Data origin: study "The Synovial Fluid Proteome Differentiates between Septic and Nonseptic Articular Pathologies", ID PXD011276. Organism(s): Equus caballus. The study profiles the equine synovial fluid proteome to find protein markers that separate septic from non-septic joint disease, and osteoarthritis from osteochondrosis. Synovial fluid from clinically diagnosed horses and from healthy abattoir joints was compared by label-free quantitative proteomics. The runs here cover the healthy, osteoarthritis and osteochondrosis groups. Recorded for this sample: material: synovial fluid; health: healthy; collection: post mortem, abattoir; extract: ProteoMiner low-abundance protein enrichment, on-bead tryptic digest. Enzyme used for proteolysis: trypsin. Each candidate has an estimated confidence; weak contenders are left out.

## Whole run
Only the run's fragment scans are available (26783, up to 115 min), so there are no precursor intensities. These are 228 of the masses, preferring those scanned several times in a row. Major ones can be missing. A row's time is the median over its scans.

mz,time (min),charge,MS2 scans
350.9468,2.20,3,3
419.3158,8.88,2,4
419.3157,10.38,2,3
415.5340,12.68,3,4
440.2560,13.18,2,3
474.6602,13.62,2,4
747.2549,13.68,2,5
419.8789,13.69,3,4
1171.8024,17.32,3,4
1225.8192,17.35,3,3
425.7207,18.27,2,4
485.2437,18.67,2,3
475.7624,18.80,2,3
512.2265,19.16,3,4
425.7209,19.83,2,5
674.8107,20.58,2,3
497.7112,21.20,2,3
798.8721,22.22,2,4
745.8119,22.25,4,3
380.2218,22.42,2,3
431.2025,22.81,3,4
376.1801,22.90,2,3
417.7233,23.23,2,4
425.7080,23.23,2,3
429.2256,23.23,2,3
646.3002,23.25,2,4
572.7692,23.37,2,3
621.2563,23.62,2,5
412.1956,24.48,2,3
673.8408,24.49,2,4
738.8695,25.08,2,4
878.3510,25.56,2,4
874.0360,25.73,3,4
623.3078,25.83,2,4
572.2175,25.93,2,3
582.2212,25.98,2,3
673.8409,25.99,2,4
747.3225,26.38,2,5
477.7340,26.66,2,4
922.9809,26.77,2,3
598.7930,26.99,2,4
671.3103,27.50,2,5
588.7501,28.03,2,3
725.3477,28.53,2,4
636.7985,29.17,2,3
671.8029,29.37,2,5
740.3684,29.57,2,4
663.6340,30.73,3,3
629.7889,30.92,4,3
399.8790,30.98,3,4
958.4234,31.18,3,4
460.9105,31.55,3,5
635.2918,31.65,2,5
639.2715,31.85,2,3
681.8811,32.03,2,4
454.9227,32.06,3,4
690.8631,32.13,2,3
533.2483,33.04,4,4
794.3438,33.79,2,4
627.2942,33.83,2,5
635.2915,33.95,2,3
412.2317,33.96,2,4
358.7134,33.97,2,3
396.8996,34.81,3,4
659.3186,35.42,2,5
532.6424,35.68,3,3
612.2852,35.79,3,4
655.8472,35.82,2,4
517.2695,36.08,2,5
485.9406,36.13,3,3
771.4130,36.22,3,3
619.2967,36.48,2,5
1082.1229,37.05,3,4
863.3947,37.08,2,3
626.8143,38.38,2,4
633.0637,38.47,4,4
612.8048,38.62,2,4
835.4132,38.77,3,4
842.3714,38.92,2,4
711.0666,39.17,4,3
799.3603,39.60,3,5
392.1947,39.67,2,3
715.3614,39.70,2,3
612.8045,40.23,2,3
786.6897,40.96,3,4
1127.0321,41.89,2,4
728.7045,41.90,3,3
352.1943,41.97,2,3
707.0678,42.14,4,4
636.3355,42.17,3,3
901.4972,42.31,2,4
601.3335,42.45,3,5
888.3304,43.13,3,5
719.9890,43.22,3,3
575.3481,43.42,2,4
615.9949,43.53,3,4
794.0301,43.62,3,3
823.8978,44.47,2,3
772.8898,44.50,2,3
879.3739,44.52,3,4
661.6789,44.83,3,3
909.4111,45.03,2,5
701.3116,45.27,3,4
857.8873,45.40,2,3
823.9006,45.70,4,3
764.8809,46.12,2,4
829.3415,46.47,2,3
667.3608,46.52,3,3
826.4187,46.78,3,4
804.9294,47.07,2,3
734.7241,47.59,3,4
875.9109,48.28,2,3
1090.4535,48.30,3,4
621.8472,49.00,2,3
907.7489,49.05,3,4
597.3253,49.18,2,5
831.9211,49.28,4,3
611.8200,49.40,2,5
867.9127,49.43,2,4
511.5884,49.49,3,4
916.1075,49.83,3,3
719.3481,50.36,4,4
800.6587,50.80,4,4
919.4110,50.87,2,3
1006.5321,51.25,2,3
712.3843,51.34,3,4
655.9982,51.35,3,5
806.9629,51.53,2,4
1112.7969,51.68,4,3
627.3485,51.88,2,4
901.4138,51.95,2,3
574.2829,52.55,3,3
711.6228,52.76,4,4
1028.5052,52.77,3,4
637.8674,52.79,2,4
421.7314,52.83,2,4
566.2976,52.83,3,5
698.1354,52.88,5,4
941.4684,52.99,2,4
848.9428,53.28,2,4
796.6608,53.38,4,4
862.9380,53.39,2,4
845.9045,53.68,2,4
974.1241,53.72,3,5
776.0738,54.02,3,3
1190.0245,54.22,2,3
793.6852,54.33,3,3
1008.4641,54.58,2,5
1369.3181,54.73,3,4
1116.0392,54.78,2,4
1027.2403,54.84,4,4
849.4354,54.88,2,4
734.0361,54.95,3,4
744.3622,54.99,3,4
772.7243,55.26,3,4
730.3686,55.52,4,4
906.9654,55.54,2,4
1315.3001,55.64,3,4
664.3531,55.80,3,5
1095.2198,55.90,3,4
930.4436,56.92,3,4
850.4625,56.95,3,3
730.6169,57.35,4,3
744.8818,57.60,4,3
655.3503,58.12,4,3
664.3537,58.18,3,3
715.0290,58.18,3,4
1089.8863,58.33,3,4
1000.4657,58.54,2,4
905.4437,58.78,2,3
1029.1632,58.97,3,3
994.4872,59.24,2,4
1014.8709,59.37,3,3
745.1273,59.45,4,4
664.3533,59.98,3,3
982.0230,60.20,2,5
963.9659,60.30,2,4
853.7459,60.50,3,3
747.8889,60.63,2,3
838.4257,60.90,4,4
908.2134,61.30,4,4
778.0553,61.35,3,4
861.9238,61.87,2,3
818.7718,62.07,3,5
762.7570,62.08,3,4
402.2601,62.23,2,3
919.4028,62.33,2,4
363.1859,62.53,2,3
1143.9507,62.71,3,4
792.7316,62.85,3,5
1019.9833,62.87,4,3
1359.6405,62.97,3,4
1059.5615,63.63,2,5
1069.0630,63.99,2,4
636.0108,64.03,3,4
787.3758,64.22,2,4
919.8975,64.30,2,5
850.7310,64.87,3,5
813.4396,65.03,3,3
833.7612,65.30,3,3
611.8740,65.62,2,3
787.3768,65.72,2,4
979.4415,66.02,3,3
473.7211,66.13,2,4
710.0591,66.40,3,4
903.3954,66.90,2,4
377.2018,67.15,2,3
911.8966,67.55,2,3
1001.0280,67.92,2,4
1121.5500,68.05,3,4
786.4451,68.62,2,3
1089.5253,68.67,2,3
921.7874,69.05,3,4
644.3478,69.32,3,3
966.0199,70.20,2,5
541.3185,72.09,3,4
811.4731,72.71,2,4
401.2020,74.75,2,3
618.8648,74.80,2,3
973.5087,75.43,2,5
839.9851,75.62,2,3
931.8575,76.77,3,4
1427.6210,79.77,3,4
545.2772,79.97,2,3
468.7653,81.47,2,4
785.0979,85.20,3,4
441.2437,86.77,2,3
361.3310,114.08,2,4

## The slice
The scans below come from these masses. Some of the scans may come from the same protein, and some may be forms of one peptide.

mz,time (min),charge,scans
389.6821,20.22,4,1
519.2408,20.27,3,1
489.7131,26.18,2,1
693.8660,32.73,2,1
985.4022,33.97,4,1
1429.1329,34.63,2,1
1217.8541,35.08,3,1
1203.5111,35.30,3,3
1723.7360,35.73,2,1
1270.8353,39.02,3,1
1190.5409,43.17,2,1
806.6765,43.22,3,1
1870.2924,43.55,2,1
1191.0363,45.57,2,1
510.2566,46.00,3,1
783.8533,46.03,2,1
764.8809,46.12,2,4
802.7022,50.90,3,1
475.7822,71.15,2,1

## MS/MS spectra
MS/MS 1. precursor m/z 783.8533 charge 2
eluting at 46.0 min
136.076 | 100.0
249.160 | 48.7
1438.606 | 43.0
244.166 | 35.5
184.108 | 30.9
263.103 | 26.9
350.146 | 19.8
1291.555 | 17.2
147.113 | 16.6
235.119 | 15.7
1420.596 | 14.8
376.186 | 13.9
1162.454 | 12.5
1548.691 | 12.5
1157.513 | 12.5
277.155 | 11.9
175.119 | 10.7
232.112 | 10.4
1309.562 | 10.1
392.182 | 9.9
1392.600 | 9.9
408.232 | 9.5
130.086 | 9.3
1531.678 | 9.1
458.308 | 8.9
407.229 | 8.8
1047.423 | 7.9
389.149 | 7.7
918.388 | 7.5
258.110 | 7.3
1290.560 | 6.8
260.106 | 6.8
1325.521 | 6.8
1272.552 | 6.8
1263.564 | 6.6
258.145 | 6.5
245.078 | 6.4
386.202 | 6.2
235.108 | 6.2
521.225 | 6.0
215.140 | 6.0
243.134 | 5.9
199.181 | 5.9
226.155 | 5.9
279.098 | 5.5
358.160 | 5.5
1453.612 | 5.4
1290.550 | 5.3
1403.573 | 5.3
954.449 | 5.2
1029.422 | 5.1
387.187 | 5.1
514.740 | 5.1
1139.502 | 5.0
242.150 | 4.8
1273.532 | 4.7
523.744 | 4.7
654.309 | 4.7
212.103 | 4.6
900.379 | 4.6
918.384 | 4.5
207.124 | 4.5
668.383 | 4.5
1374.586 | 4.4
Suggested sequence: unassigned

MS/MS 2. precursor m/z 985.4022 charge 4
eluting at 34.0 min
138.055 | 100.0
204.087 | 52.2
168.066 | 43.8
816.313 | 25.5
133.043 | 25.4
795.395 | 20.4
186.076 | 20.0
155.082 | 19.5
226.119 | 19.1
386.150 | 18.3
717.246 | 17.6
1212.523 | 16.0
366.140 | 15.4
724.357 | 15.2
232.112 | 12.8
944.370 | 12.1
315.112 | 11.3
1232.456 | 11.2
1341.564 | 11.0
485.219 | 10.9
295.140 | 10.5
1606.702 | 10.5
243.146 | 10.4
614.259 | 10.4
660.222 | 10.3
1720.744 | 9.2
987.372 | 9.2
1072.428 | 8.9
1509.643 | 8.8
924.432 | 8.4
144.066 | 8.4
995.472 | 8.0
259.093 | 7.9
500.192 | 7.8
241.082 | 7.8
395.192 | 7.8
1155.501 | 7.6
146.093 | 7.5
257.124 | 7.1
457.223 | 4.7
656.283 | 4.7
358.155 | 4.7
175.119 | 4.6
Suggested sequence: C[Carbamidomethyl]PGC[Carbamidomethyl]GQGVQAGC[Carbamidomethyl]PGAC[Carbamidomethyl]VEEEDGGPPAEGC[Carbamidomethyl]AEAGGC[Carbamidomethyl]FRK
Probability: 0.90
Assigned peaks: [(133.043, "a1"), (226.119, "internal-PGA"), (257.124, "internal-QAG"), (315.112, "b3"), (386.150, "internal-AGC[Carbamidomethyl]P"), (395.192, "internal-PPAE"), (485.219, "internal-PGAC[Carbamidomethyl]V"), (500.192, "internal-PGC[Carbamidomethyl]GQ"), (614.259, "internal-PGAC[Carbamidomethyl]VE"), (660.222, "b6"), (717.246, "b7"), (724.357, "y6"), (795.395, "y7"), (816.313, "b8"), (924.432, "y8"), (944.370, "b9"), (995.472, "y9"), (1072.428, "b11"), (1155.501, "y10"), (1212.523, "y11"), (1232.456, "b12"), (1341.564, "y12"), (1509.643, "y14"), (1606.702, "y15"), (1720.744, "y17")]

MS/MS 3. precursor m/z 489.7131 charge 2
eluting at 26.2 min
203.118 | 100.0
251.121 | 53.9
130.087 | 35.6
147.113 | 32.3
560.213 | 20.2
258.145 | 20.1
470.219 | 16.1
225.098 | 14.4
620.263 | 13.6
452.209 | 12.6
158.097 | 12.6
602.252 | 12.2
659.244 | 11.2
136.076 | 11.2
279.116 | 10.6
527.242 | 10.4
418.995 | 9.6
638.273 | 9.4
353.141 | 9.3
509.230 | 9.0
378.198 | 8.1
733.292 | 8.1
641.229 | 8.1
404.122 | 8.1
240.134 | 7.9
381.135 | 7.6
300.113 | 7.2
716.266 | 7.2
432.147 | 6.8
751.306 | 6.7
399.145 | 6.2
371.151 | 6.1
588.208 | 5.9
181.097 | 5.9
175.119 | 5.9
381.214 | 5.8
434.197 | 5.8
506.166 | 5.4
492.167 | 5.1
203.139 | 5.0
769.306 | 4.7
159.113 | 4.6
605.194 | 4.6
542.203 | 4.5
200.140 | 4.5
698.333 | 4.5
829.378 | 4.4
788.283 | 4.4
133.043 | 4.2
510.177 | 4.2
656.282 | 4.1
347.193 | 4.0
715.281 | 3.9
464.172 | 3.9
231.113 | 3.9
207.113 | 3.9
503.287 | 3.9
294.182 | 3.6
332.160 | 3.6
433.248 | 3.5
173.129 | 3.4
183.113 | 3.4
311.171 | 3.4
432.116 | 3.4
Suggested sequence: FMETVAEK with an aluminium ion in place of three protons (+23.958 Da) (unlocalised)
Probability: 0.90
Assigned peaks: [(130.087, "y1-NH3"), (147.113, "y1"), (251.121, "a2"), (279.116, "b2"), (300.113, "y2"), (353.141, "y3-H2O"), (371.151, "y3"), (452.209, "y4-H2O"), (470.219, "y4")]

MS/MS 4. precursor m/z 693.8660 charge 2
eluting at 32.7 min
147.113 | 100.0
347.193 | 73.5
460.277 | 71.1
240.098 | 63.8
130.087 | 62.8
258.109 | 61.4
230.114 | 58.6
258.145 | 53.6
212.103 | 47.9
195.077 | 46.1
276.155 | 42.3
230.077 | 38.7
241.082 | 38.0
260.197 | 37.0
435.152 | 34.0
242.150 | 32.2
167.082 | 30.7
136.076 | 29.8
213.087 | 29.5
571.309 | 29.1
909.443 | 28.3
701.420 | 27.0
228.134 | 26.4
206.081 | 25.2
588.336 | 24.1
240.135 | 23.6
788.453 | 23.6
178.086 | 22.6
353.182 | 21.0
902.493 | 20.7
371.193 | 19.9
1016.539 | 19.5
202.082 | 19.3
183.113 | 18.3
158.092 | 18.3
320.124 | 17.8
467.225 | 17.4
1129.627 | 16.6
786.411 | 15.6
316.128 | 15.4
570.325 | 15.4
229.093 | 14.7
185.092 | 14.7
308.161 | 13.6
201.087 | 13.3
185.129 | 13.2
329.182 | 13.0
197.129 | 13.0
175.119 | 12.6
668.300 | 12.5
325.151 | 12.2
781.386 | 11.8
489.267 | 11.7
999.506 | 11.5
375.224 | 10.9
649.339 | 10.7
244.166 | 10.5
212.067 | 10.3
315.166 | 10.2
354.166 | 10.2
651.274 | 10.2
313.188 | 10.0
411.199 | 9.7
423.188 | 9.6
Suggested sequence: QELNNSLQLAEK
Probability: 0.99
Assigned peaks: [(130.087, "y1-NH3"), (147.113, "y1"), (185.129, "internal-LA"), (201.087, "internal-AE"), (202.082, "internal-NS"), (228.134, "internal-LN"), (229.093, "internal-NN"), (230.114, "a2"), (240.098, "b2-H2O"), (241.082, "b2-NH3"), (242.150, "internal-LQ"), (258.109, "b2"), (258.145, "y2-H2O"), (276.155, "y2"), (313.188, "internal-QLA"), (315.166, "internal-NSL"), (316.128, "internal-NNS"), (329.182, "y3-H2O"), (347.193, "y3"), (353.182, "b3-H2O"), (354.166, "b3-NH3"), (371.193, "b3"), (460.277, "y4"), (467.225, "b4-H2O"), (570.325, "y5-H2O"), (571.309, "y5-NH3"), (588.336, "y5"), (668.300, "b6-H2O"), (701.420, "y6"), (781.386, "b7-H2O"), (788.453, "y7"), (902.493, "y8"), (909.443, "b8-H2O"), (999.506, "y9-NH3"), (1016.539, "y9"), (1129.627, "y10")]

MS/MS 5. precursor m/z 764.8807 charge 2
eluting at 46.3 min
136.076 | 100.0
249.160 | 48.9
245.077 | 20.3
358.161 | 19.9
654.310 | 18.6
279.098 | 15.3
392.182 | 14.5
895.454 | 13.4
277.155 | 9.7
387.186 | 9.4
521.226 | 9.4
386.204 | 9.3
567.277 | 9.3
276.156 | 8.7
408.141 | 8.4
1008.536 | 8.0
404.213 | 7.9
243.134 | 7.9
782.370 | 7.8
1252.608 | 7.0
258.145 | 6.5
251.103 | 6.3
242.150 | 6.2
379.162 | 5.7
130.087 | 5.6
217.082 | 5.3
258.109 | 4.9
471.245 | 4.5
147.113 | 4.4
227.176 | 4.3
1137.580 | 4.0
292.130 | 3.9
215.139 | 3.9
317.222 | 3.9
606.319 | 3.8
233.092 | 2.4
Suggested sequence: LYDELLQSYQEK
Probability: 0.99
Assigned peaks: [(130.087, "y1-NH3"), (136.076, "imm(Y)"), (147.113, "y1"), (215.139, "internal-EL-CO"), (217.082, "internal-DE-CO"), (227.176, "internal-LL"), (233.092, "internal-SY-H2O"), (242.150, "internal-LQ"), (243.134, "internal-EL"), (245.077, "internal-DE"), (249.160, "a2"), (251.103, "internal-SY"), (258.109, "internal-QE"), (258.145, "y2-H2O"), (276.156, "y2"), (277.155, "b2"), (279.098, "internal-YD"), (292.130, "internal-YQ"), (358.161, "internal-DEL"), (379.162, "internal-QSY"), (386.204, "y3-H2O"), (387.186, "y3-NH3"), (392.182, "b3"), (404.213, "y3"), (408.141, "internal-YDE"), (471.245, "internal-DELL"), (521.226, "b4"), (567.277, "y4"), (654.310, "y5"), (782.370, "y6"), (895.454, "y7"), (1008.536, "y8"), (1137.580, "y9"), (1252.608, "y10")]

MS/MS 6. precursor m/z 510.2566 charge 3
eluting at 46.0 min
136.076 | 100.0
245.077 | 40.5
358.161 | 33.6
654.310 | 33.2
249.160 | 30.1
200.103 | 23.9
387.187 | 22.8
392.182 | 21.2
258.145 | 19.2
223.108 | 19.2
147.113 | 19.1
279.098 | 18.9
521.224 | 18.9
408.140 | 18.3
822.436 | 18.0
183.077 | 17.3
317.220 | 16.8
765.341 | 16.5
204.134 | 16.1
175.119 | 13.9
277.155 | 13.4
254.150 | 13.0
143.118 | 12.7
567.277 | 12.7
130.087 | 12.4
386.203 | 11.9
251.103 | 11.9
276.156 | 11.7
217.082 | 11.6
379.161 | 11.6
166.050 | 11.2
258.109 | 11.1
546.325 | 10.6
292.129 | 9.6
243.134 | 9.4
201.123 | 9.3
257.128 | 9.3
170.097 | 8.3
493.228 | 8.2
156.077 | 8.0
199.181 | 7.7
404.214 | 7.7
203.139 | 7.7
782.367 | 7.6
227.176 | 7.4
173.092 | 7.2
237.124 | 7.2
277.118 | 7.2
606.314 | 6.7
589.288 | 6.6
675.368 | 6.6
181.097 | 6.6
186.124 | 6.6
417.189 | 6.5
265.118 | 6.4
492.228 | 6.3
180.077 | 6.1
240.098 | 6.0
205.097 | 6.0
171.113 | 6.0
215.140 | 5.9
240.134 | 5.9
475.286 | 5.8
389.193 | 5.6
The same neutral mass as scan 5, in a different charge state and at about the same time. Shared peaks include that scan's b3, b4, y1, y2, y3, y4, y5 and y6.
Suggested sequence: LYDELLQSYQEK
Probability: 0.99
Assigned peaks: [(130.087, "y1-NH3"), (136.076, "imm(Y)"), (147.113, "y1"), (199.181, "internal-LL-CO"), (215.140, "internal-EL-CO"), (217.082, "internal-DE-CO"), (223.108, "internal-SY-CO"), (227.176, "internal-LL"), (240.098, "internal-QE-H2O"), (243.134, "internal-EL"), (245.077, "internal-DE"), (249.160, "a2"), (251.103, "internal-SY"), (258.109, "internal-QE"), (258.145, "y2-H2O"), (276.156, "y2"), (277.155, "b2"), (279.098, "internal-YD"), (292.129, "internal-YQ"), (358.161, "internal-DEL"), (379.161, "internal-QSY"), (386.203, "y3-H2O"), (387.187, "y3-NH3"), (392.182, "b3"), (404.214, "y3"), (408.140, "internal-YDE"), (493.228, "a4"), (521.224, "b4"), (567.277, "y4"), (654.310, "y5"), (765.341, "y6-NH3"), (782.367, "y6")]

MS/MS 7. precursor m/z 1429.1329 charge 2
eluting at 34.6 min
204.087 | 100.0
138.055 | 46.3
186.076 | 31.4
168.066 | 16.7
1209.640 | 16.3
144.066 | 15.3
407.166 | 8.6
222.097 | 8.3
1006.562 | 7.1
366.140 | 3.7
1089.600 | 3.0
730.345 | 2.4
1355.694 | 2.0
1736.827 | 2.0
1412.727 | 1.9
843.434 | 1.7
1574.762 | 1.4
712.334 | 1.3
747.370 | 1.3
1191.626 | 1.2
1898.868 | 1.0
Suggested sequence: unidentified

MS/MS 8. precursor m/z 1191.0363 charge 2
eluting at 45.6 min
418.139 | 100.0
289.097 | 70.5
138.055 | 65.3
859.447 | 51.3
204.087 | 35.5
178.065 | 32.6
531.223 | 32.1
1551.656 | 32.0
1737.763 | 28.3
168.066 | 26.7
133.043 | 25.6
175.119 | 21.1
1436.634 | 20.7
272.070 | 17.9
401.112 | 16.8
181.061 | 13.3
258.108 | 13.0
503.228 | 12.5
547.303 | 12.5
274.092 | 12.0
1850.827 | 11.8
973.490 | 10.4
Suggested sequence: C[Carbamidomethyl]QEILSVDC[Carbamidomethyl]STN[Deamidated]NPSQMQLR
Probability: 0.90
Lower-ranked matches: C[Carbamidomethyl]QEILSVDC[Carbamidomethyl]STNN[Deamidated]PSQMQLR 0.05
Positional isomers that this scan does not fully resolve.
Assigned peaks, assuming the first: [(133.043, "a1"), (175.119, "y1"), (258.108, "internal-QE"), (272.070, "b2-NH3"), (289.097, "b2"), (401.112, "b3-NH3"), (418.139, "b3"), (503.228, "a4"), (531.223, "b4"), (547.303, "y4"), (859.447, "y7"), (973.490, "y8"), (1436.634, "y12"), (1551.656, "y13"), (1737.763, "y15"), (1850.827, "y16")]

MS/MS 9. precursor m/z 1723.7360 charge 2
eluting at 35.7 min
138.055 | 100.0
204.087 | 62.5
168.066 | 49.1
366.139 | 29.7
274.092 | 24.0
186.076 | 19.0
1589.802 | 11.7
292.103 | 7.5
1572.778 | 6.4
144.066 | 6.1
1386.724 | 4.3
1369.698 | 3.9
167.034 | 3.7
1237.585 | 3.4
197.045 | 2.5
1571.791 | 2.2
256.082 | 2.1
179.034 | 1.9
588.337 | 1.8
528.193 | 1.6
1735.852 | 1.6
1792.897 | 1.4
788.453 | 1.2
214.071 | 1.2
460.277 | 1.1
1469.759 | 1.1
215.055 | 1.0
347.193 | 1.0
Suggested sequence: QELN[Glycan:HexNAc4Hex5Fuc1NeuAc1]NSLQLAEK
Probability: 0.90
Assigned peaks: [(138.055, "ox HexNAc fragment"), (144.066, "ox HexNAc fragment"), (168.066, "ox HexNAc-2H2O"), (186.076, "ox HexNAc-H2O"), (204.087, "ox HexNAc"), (274.092, "ox NeuAc-H2O"), (292.103, "ox NeuAc"), (347.193, "y3"), (366.139, "ox HexHexNAc"), (460.277, "y4"), (528.193, "ox Hex2HexNAc"), (588.337, "y5"), (788.453, "y7"), (1386.724, "Y0"), (1589.802, "Y1"), (1735.852, "Y1+Fuc"), (1792.897, "Y2")]

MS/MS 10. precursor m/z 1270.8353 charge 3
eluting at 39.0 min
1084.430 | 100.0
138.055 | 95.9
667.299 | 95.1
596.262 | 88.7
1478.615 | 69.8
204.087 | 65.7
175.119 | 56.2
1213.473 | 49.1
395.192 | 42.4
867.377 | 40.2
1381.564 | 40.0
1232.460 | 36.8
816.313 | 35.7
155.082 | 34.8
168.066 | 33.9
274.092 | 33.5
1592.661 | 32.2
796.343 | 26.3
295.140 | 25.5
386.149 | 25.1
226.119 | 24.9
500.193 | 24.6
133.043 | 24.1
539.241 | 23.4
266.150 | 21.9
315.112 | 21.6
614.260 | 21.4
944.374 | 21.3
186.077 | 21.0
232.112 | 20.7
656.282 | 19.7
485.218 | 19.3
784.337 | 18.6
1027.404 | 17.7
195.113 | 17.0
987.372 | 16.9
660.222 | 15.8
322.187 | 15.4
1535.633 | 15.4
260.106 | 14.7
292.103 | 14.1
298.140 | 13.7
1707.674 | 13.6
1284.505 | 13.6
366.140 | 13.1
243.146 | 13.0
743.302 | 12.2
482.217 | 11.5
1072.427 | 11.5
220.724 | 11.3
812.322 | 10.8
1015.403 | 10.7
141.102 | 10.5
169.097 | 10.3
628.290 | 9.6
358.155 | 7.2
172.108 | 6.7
Compared with scan 2, the neutral mass is about 128.10 Da lighter. The peaks in common include that scan's b3, b6, b8, b9, b11 and b12. Shifted by that mass: scan 2's y6 to 596.262 (y5 here), y7 to 667.299 (y6 here), y8 to 796.343 (y7 here), y9 to 867.377 (y8 here), y10 to 1027.404 (y9 here).
Suggested sequence: C[Carbamidomethyl]PGC[Carbamidomethyl]GQGVQAGC[Carbamidomethyl]PGAC[Carbamidomethyl]VEEEDGGPPAEGC[Carbamidomethyl]AEAGGC[Carbamidomethyl]FR
Probability: 0.99
Assigned peaks: [(133.043, "a1"), (141.102, "internal-PA-CO"), (155.082, "internal-PG"), (169.097, "internal-PA"), (175.119, "y1"), (195.113, "internal-PP"), (226.119, "internal-PGA"), (232.112, "internal-C[Carbamidomethyl]V-CO"), (260.106, "internal-C[Carbamidomethyl]V"), (266.150, "internal-PPA"), (298.140, "internal-PAE"), (315.112, "b3"), (322.187, "y2"), (386.149, "internal-AGC[Carbamidomethyl]P"), (395.192, "internal-PPAE"), (482.217, "y3"), (485.218, "internal-PGAC[Carbamidomethyl]V"), (500.193, "internal-PGC[Carbamidomethyl]GQ"), (539.241, "y4"), (596.262, "y5"), (614.260, "internal-PGAC[Carbamidomethyl]VE"), (660.222, "b6"), (667.299, "y6"), (796.343, "y7"), (816.313, "b8"), (867.377, "y8"), (944.374, "b9"), (1015.403, "b10"), (1027.404, "y9"), (1072.427, "b11"), (1084.430, "y10"), (1213.473, "y11"), (1232.460, "b12"), (1284.505, "y12"), (1381.564, "y13"), (1478.615, "y14"), (1535.633, "y15"), (1592.661, "y16"), (1707.674, "y17")]

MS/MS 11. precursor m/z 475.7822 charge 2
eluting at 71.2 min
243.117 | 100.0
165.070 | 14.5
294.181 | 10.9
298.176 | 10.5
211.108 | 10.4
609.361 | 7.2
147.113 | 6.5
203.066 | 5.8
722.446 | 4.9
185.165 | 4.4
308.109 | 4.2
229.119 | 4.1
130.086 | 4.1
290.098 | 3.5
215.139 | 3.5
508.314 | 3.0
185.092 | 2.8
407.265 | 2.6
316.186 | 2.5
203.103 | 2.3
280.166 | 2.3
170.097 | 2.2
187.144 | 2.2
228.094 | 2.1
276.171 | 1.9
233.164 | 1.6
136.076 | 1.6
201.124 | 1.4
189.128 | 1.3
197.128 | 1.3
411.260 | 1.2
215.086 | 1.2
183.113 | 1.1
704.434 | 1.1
Suggested sequence: [Acetyl]-SVLTTLFK
Probability: 0.99
Assigned peaks: [(130.086, "y1-NH3"), (147.113, "y1"), (201.124, "a2"), (211.108, "b2-H2O"), (229.119, "b2"), (276.171, "y2-H2O"), (294.181, "y2"), (298.176, "internal-LTT-H2O"), (316.186, "internal-LTT"), (407.265, "y3"), (411.260, "y7(2+)"), (508.314, "y4"), (609.361, "y5"), (704.434, "y6-H2O"), (722.446, "y6")]

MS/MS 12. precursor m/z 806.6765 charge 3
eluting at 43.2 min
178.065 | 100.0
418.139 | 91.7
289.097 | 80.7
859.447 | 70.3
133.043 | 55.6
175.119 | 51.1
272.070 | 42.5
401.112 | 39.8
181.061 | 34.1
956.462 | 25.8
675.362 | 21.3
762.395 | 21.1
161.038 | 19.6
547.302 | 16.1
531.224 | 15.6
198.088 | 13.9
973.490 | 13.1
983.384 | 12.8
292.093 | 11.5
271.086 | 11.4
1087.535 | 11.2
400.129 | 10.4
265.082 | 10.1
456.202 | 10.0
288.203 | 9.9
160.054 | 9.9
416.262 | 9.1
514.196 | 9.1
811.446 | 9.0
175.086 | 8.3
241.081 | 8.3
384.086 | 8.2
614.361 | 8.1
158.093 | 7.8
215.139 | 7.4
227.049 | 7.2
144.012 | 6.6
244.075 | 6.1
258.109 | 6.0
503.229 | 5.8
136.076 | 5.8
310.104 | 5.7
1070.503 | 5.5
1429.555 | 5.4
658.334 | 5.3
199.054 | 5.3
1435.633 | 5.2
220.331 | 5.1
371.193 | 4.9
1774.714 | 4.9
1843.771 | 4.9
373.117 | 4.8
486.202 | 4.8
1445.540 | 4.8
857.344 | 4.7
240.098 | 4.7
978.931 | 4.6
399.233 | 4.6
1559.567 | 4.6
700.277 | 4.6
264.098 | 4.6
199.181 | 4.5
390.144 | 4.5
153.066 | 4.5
Compared with scan 8, the neutral mass is about 36.95 Da heavier. Recurring here: scan 8's b2, b3, b4, y1, y4, y7 and y8. Shifted by that mass: that scan's y15 to 1774.714.
Suggested sequence: C[Carbamidomethyl]QEILSVDC[Carbamidomethyl]STNNPSQMQLR plus a calcium ion in place of two protons (+37.947 Da), site not determined
Probability: 0.90
Assigned peaks: [(133.043, "a1"), (158.093, "y1-NH3"), (175.119, "y1"), (240.098, "internal-QE-H2O"), (258.109, "internal-QE"), (271.086, "b2-H2O"), (272.070, "b2-NH3"), (288.203, "y2"), (289.097, "b2"), (371.193, "internal-QEI"), (390.144, "a3"), (399.233, "y3-NH3"), (400.129, "b3-H2O"), (401.112, "b3-NH3"), (416.262, "y3"), (418.139, "b3"), (503.229, "a4"), (514.196, "b4-NH3"), (531.224, "b4"), (547.302, "y4"), (658.334, "y5-NH3"), (675.362, "y5"), (762.395, "y6"), (859.447, "y7"), (956.462, "y8-NH3"), (973.490, "y8"), (983.384, "b8"), (1070.503, "y9-NH3"), (1087.535, "y9"), (1435.633, "y12"), (1445.540, "b12"), (1559.567, "b13"), (1774.714, "y15")]

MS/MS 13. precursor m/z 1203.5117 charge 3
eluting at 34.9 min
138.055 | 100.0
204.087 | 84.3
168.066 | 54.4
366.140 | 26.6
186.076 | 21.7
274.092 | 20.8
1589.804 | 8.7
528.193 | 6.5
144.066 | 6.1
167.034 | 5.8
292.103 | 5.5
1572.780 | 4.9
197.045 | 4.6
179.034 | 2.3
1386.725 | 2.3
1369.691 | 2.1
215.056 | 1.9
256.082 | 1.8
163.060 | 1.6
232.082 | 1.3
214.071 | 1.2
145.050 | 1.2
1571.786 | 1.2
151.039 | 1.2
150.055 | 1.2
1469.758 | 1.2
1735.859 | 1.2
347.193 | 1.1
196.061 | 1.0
Suggested sequence: no reliable match

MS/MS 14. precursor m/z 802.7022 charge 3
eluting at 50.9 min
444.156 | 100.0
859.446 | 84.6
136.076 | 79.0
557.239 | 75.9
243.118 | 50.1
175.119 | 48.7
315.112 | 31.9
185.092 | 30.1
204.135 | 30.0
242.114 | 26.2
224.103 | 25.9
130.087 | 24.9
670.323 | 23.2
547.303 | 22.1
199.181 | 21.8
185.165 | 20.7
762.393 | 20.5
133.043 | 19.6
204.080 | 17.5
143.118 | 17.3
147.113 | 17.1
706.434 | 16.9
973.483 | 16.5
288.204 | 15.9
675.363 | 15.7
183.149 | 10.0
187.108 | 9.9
Against scan 12, the neutral mass is about 11.92 Da lighter. The peaks in common include scan 12's y1, y2, y4, y5, y6, y7 and y8.
Suggested sequence: [Delta:H(2)C(2)]-C[Carbamidomethyl]QEILSVDC[Carbamidomethyl]STNNPSQMQLR
Probability: 0.90
Assigned peaks: [(133.043, "imm(C(cam))"), (175.119, "y1"), (185.092, "internal-PS"), (187.108, "internal-SV"), (288.204, "y2"), (315.112, "b2"), (444.156, "b3"), (547.303, "y4"), (557.239, "b4"), (670.323, "b5"), (675.363, "y5"), (762.393, "y6"), (859.446, "y7"), (973.483, "y8")]

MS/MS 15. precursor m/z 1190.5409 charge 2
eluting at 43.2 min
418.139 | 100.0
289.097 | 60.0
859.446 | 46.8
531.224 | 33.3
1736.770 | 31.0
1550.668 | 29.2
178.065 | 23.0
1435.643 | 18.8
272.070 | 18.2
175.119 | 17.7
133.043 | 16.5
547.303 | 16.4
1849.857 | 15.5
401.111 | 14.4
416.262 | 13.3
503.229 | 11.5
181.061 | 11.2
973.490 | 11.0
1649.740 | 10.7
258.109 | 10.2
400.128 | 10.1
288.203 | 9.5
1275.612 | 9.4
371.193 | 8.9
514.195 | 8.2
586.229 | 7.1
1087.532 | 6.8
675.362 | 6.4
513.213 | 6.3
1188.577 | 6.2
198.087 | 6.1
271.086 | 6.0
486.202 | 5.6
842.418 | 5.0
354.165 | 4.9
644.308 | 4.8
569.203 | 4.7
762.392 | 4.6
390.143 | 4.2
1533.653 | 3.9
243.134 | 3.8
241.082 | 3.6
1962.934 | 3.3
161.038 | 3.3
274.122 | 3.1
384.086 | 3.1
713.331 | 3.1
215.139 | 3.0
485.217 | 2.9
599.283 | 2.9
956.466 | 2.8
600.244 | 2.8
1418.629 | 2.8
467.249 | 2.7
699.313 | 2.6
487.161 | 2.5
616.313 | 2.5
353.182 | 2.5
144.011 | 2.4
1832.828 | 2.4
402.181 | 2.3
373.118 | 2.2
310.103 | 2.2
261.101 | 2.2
Compared with scan 8, the neutral mass is about 0.99 Da lighter. The peaks in common include scan 8's b2, b3, b4, y1, y4, y7 and y8. Moved by the same mass: that scan's y12 to 1435.643, y13 to 1550.668, y15 to 1736.770, y16 to 1849.857.
Suggested sequence: C[Carbamidomethyl]QEILSVDC[Carbamidomethyl]STNNPSQMQLR
Probability: 0.99
Assigned peaks: [(133.043, "a1"), (175.119, "y1"), (215.139, "internal-EI-CO"), (243.134, "internal-EI"), (258.109, "internal-QE"), (261.101, "a2"), (271.086, "b2-H2O"), (272.070, "b2-NH3"), (288.203, "y2"), (289.097, "b2"), (353.182, "internal-QEI-H2O"), (371.193, "internal-QEI"), (390.143, "a3"), (400.128, "b3-H2O"), (401.111, "b3-NH3"), (416.262, "y3"), (418.139, "b3"), (503.229, "a4"), (513.213, "b4-H2O"), (514.195, "b4-NH3"), (531.224, "b4"), (547.303, "y4"), (616.313, "a5"), (644.308, "b5"), (675.362, "y5"), (713.331, "b6-H2O"), (762.392, "y6"), (842.418, "y7-NH3"), (859.446, "y7"), (956.466, "y8-NH3"), (973.490, "y8"), (1087.532, "y9"), (1188.577, "y10"), (1275.612, "y11"), (1435.643, "y12"), (1533.653, "y13-NH3"), (1550.668, "y13"), (1649.740, "y14"), (1736.770, "y15"), (1832.828, "y16-NH3"), (1849.857, "y16"), (1962.934, "y17")]

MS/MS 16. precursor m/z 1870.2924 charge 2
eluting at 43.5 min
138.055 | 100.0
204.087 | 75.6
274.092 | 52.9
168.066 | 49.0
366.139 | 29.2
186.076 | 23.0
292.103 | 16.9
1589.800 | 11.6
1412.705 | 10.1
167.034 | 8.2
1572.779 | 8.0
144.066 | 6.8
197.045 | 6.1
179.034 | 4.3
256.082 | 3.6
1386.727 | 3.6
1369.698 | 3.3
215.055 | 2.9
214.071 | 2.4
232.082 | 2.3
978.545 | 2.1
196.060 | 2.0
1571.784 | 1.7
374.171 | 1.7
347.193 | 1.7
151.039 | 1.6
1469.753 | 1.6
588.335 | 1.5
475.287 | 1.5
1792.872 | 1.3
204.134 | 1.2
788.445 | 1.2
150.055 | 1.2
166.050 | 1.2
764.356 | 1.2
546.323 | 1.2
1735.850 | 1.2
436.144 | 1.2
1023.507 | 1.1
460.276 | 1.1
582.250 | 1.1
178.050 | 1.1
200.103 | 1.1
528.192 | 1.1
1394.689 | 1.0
Suggested sequence: QELN[Glycan:HexNAc4Hex5Fuc1NeuAc2]NSLQLAEK with an M+2 precursor
Probability: 0.90
Assigned peaks: [(138.055, "ox HexNAc fragment"), (144.066, "ox HexNAc fragment"), (168.066, "ox HexNAc-2H2O"), (186.076, "ox HexNAc-H2O"), (204.087, "ox HexNAc"), (274.092, "ox NeuAc-H2O"), (292.103, "ox NeuAc"), (347.193, "y3"), (366.139, "ox HexHexNAc"), (460.276, "y4"), (528.192, "ox Hex2HexNAc"), (582.250, "b5-NH3"), (588.335, "y5"), (788.445, "y7"), (1023.507, "b9-NH3"), (1386.727, "Y0"), (1589.800, "Y1"), (1735.850, "Y1+Fuc"), (1792.872, "Y2")]

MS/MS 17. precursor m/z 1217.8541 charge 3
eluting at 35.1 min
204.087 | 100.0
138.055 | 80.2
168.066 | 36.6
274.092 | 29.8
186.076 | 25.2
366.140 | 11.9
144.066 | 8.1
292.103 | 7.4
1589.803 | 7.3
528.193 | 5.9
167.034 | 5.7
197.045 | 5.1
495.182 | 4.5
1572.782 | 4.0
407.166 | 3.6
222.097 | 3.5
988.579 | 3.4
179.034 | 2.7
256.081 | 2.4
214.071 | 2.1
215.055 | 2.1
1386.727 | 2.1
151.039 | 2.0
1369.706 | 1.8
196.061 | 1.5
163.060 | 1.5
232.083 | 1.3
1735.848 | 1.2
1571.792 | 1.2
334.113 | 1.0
Suggested sequence: not identified

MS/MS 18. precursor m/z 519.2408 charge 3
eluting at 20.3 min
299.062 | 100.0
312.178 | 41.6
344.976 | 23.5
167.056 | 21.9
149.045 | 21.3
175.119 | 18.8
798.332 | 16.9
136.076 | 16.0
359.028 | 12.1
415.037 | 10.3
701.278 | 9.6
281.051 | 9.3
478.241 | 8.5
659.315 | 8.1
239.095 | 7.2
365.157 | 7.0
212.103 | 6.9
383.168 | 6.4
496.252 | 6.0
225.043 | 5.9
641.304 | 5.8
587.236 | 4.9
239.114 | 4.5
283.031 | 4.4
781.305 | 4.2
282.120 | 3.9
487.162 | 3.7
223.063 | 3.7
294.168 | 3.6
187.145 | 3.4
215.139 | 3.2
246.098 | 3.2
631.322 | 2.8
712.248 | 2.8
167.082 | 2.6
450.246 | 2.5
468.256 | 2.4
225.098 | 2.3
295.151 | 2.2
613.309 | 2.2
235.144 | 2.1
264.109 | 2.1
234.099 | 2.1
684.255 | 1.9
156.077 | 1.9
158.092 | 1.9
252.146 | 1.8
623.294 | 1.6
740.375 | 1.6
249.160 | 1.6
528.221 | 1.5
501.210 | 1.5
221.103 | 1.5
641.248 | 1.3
Suggested sequence: GSHTLYVPNC[Carbamidomethyl]DHR
Probability: 0.99
Assigned peaks: [(136.076, "imm(Y)"), (158.092, "y1-NH3"), (175.119, "y1"), (264.109, "b3-H2O"), (282.120, "b3"), (294.168, "y2-H2O"), (295.151, "y2-NH3"), (312.178, "y2"), (365.157, "b4-H2O"), (383.168, "b4"), (468.256, "a5"), (478.241, "b5-H2O"), (487.162, "internal-PNC[Carbamidomethyl]D"), (496.252, "b5"), (587.236, "y4"), (631.322, "a6"), (641.304, "b6-H2O"), (659.315, "b6"), (684.255, "y5-NH3"), (701.278, "y5"), (740.375, "b7-H2O"), (781.305, "y6-NH3"), (798.332, "y6")]

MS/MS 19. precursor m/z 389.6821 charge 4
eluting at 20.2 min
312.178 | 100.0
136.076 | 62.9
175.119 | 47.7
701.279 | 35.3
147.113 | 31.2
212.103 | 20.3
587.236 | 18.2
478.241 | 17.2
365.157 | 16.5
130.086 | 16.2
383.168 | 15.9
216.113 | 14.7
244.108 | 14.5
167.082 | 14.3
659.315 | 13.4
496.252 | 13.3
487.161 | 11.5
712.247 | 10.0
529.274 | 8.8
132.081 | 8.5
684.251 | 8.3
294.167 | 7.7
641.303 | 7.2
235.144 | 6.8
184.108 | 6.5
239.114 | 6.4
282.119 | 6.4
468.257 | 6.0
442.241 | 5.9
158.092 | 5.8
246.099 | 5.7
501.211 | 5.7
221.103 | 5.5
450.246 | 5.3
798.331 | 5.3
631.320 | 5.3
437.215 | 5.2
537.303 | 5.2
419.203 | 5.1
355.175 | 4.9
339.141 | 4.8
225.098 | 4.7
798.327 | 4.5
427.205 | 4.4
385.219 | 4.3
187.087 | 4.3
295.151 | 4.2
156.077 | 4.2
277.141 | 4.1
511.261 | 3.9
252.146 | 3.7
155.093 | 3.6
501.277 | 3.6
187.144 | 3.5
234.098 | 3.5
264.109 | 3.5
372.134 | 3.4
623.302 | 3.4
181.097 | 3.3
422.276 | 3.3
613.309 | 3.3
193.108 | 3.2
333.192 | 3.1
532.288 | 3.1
The same neutral mass as scan 18, at another charge and at about the same time. The peaks in common include that scan's b4, b5, b6, y1, y2, y4, y5 and y6.
Suggested sequence: GSHTLYVPNC[Carbamidomethyl]DHR
Probability: 0.99
Assigned peaks: [(136.076, "imm(Y)"), (158.092, "y1-NH3"), (175.119, "y1"), (184.108, "internal-PN-CO"), (212.103, "internal-PN"), (221.103, "internal-HT-H2O"), (225.098, "internal-SH"), (239.114, "internal-HT"), (264.109, "b3-H2O"), (282.119, "b3"), (294.167, "y2-H2O"), (295.151, "y2-NH3"), (312.178, "y2"), (355.175, "a4"), (365.157, "b4-H2O"), (372.134, "internal-PNC[Carbamidomethyl]"), (383.168, "b4"), (427.205, "y3"), (468.257, "a5"), (478.241, "b5-H2O"), (487.161, "internal-PNC[Carbamidomethyl]D"), (496.252, "b5"), (587.236, "y4"), (631.320, "a6"), (641.303, "b6-H2O"), (659.315, "b6"), (684.251, "y5-NH3"), (701.279, "y5"), (798.331, "y6")]
Apparently also in the isolation window: RLDGSVDFKK, 3+, precursor 388.88. Ions: y1 147.113, b3 385.219, y3 422.276, b4 442.241, b5 529.274, y4 537.303

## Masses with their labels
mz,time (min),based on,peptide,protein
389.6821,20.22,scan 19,GSHTLYVPNC[Carbamidomethyl]DHR,IGFBP6
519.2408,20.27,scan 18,GSHTLYVPNC[Carbamidomethyl]DHR,IGFBP6
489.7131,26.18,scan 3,"FMETVAEK and an aluminium ion in place of three protons (+23.958 Da), position not fixed by the fragments",CLU
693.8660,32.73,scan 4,QELNNSLQLAEK,CLU
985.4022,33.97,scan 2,C[Carbamidomethyl]PGC[Carbamidomethyl]GQGVQAGC[Carbamidomethyl]PGAC[Carbamidomethyl]VEEEDGGPPAEGC[Carbamidomethyl]AEAGGC[Carbamidomethyl]FRK,IGFBP6
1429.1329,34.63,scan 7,not assigned,-
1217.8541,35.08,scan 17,not assigned,-
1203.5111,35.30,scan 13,not assigned,-
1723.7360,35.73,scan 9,QELN[Glycan:HexNAc4Hex5Fuc1NeuAc1]NSLQLAEK,CLU
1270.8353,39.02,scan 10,C[Carbamidomethyl]PGC[Carbamidomethyl]GQGVQAGC[Carbamidomethyl]PGAC[Carbamidomethyl]VEEEDGGPPAEGC[Carbamidomethyl]AEAGGC[Carbamidomethyl]FR,IGFBP6
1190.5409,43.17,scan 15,C[Carbamidomethyl]QEILSVDC[Carbamidomethyl]STNNPSQMQLR,CLU
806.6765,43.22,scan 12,"C[Carbamidomethyl]QEILSVDC[Carbamidomethyl]STNNPSQMQLR, carrying a calcium ion in place of two protons (+37.947 Da) at an undetermined site",CLU
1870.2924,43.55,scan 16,QELN[Glycan:HexNAc4Hex5Fuc1NeuAc2]NSLQLAEK with an M+2 precursor,CLU
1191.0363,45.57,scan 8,C[Carbamidomethyl]QEILSVDC[Carbamidomethyl]STN[Deamidated]NPSQMQLR (site uncertain),CLU
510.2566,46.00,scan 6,LYDELLQSYQEK,CLU
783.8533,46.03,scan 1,not assigned,-
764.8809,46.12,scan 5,LYDELLQSYQEK,CLU
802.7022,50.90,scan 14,[Delta:H(2)C(2)]-C[Carbamidomethyl]QEILSVDC[Carbamidomethyl]STNNPSQMQLR,CLU
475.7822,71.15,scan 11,[Acetyl]-SVLTTLFK,CNDP2

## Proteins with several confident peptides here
- Scans 2, 10, 18 and 19: 3 peptides of Insulin-like growth factor-binding protein 6 (IGFBP6, A0A9L0RQ35). These scans cover residues 58-95 and 208-220 of its 267 residues.
- Scans 3, 4, 5, 6, 8, 9, 12, 14, 15 and 16: 4 peptides of Clusterin (CLU, Q29482). These scans cover residues 305-336, 340-351 and 430-437 of its 449 residues.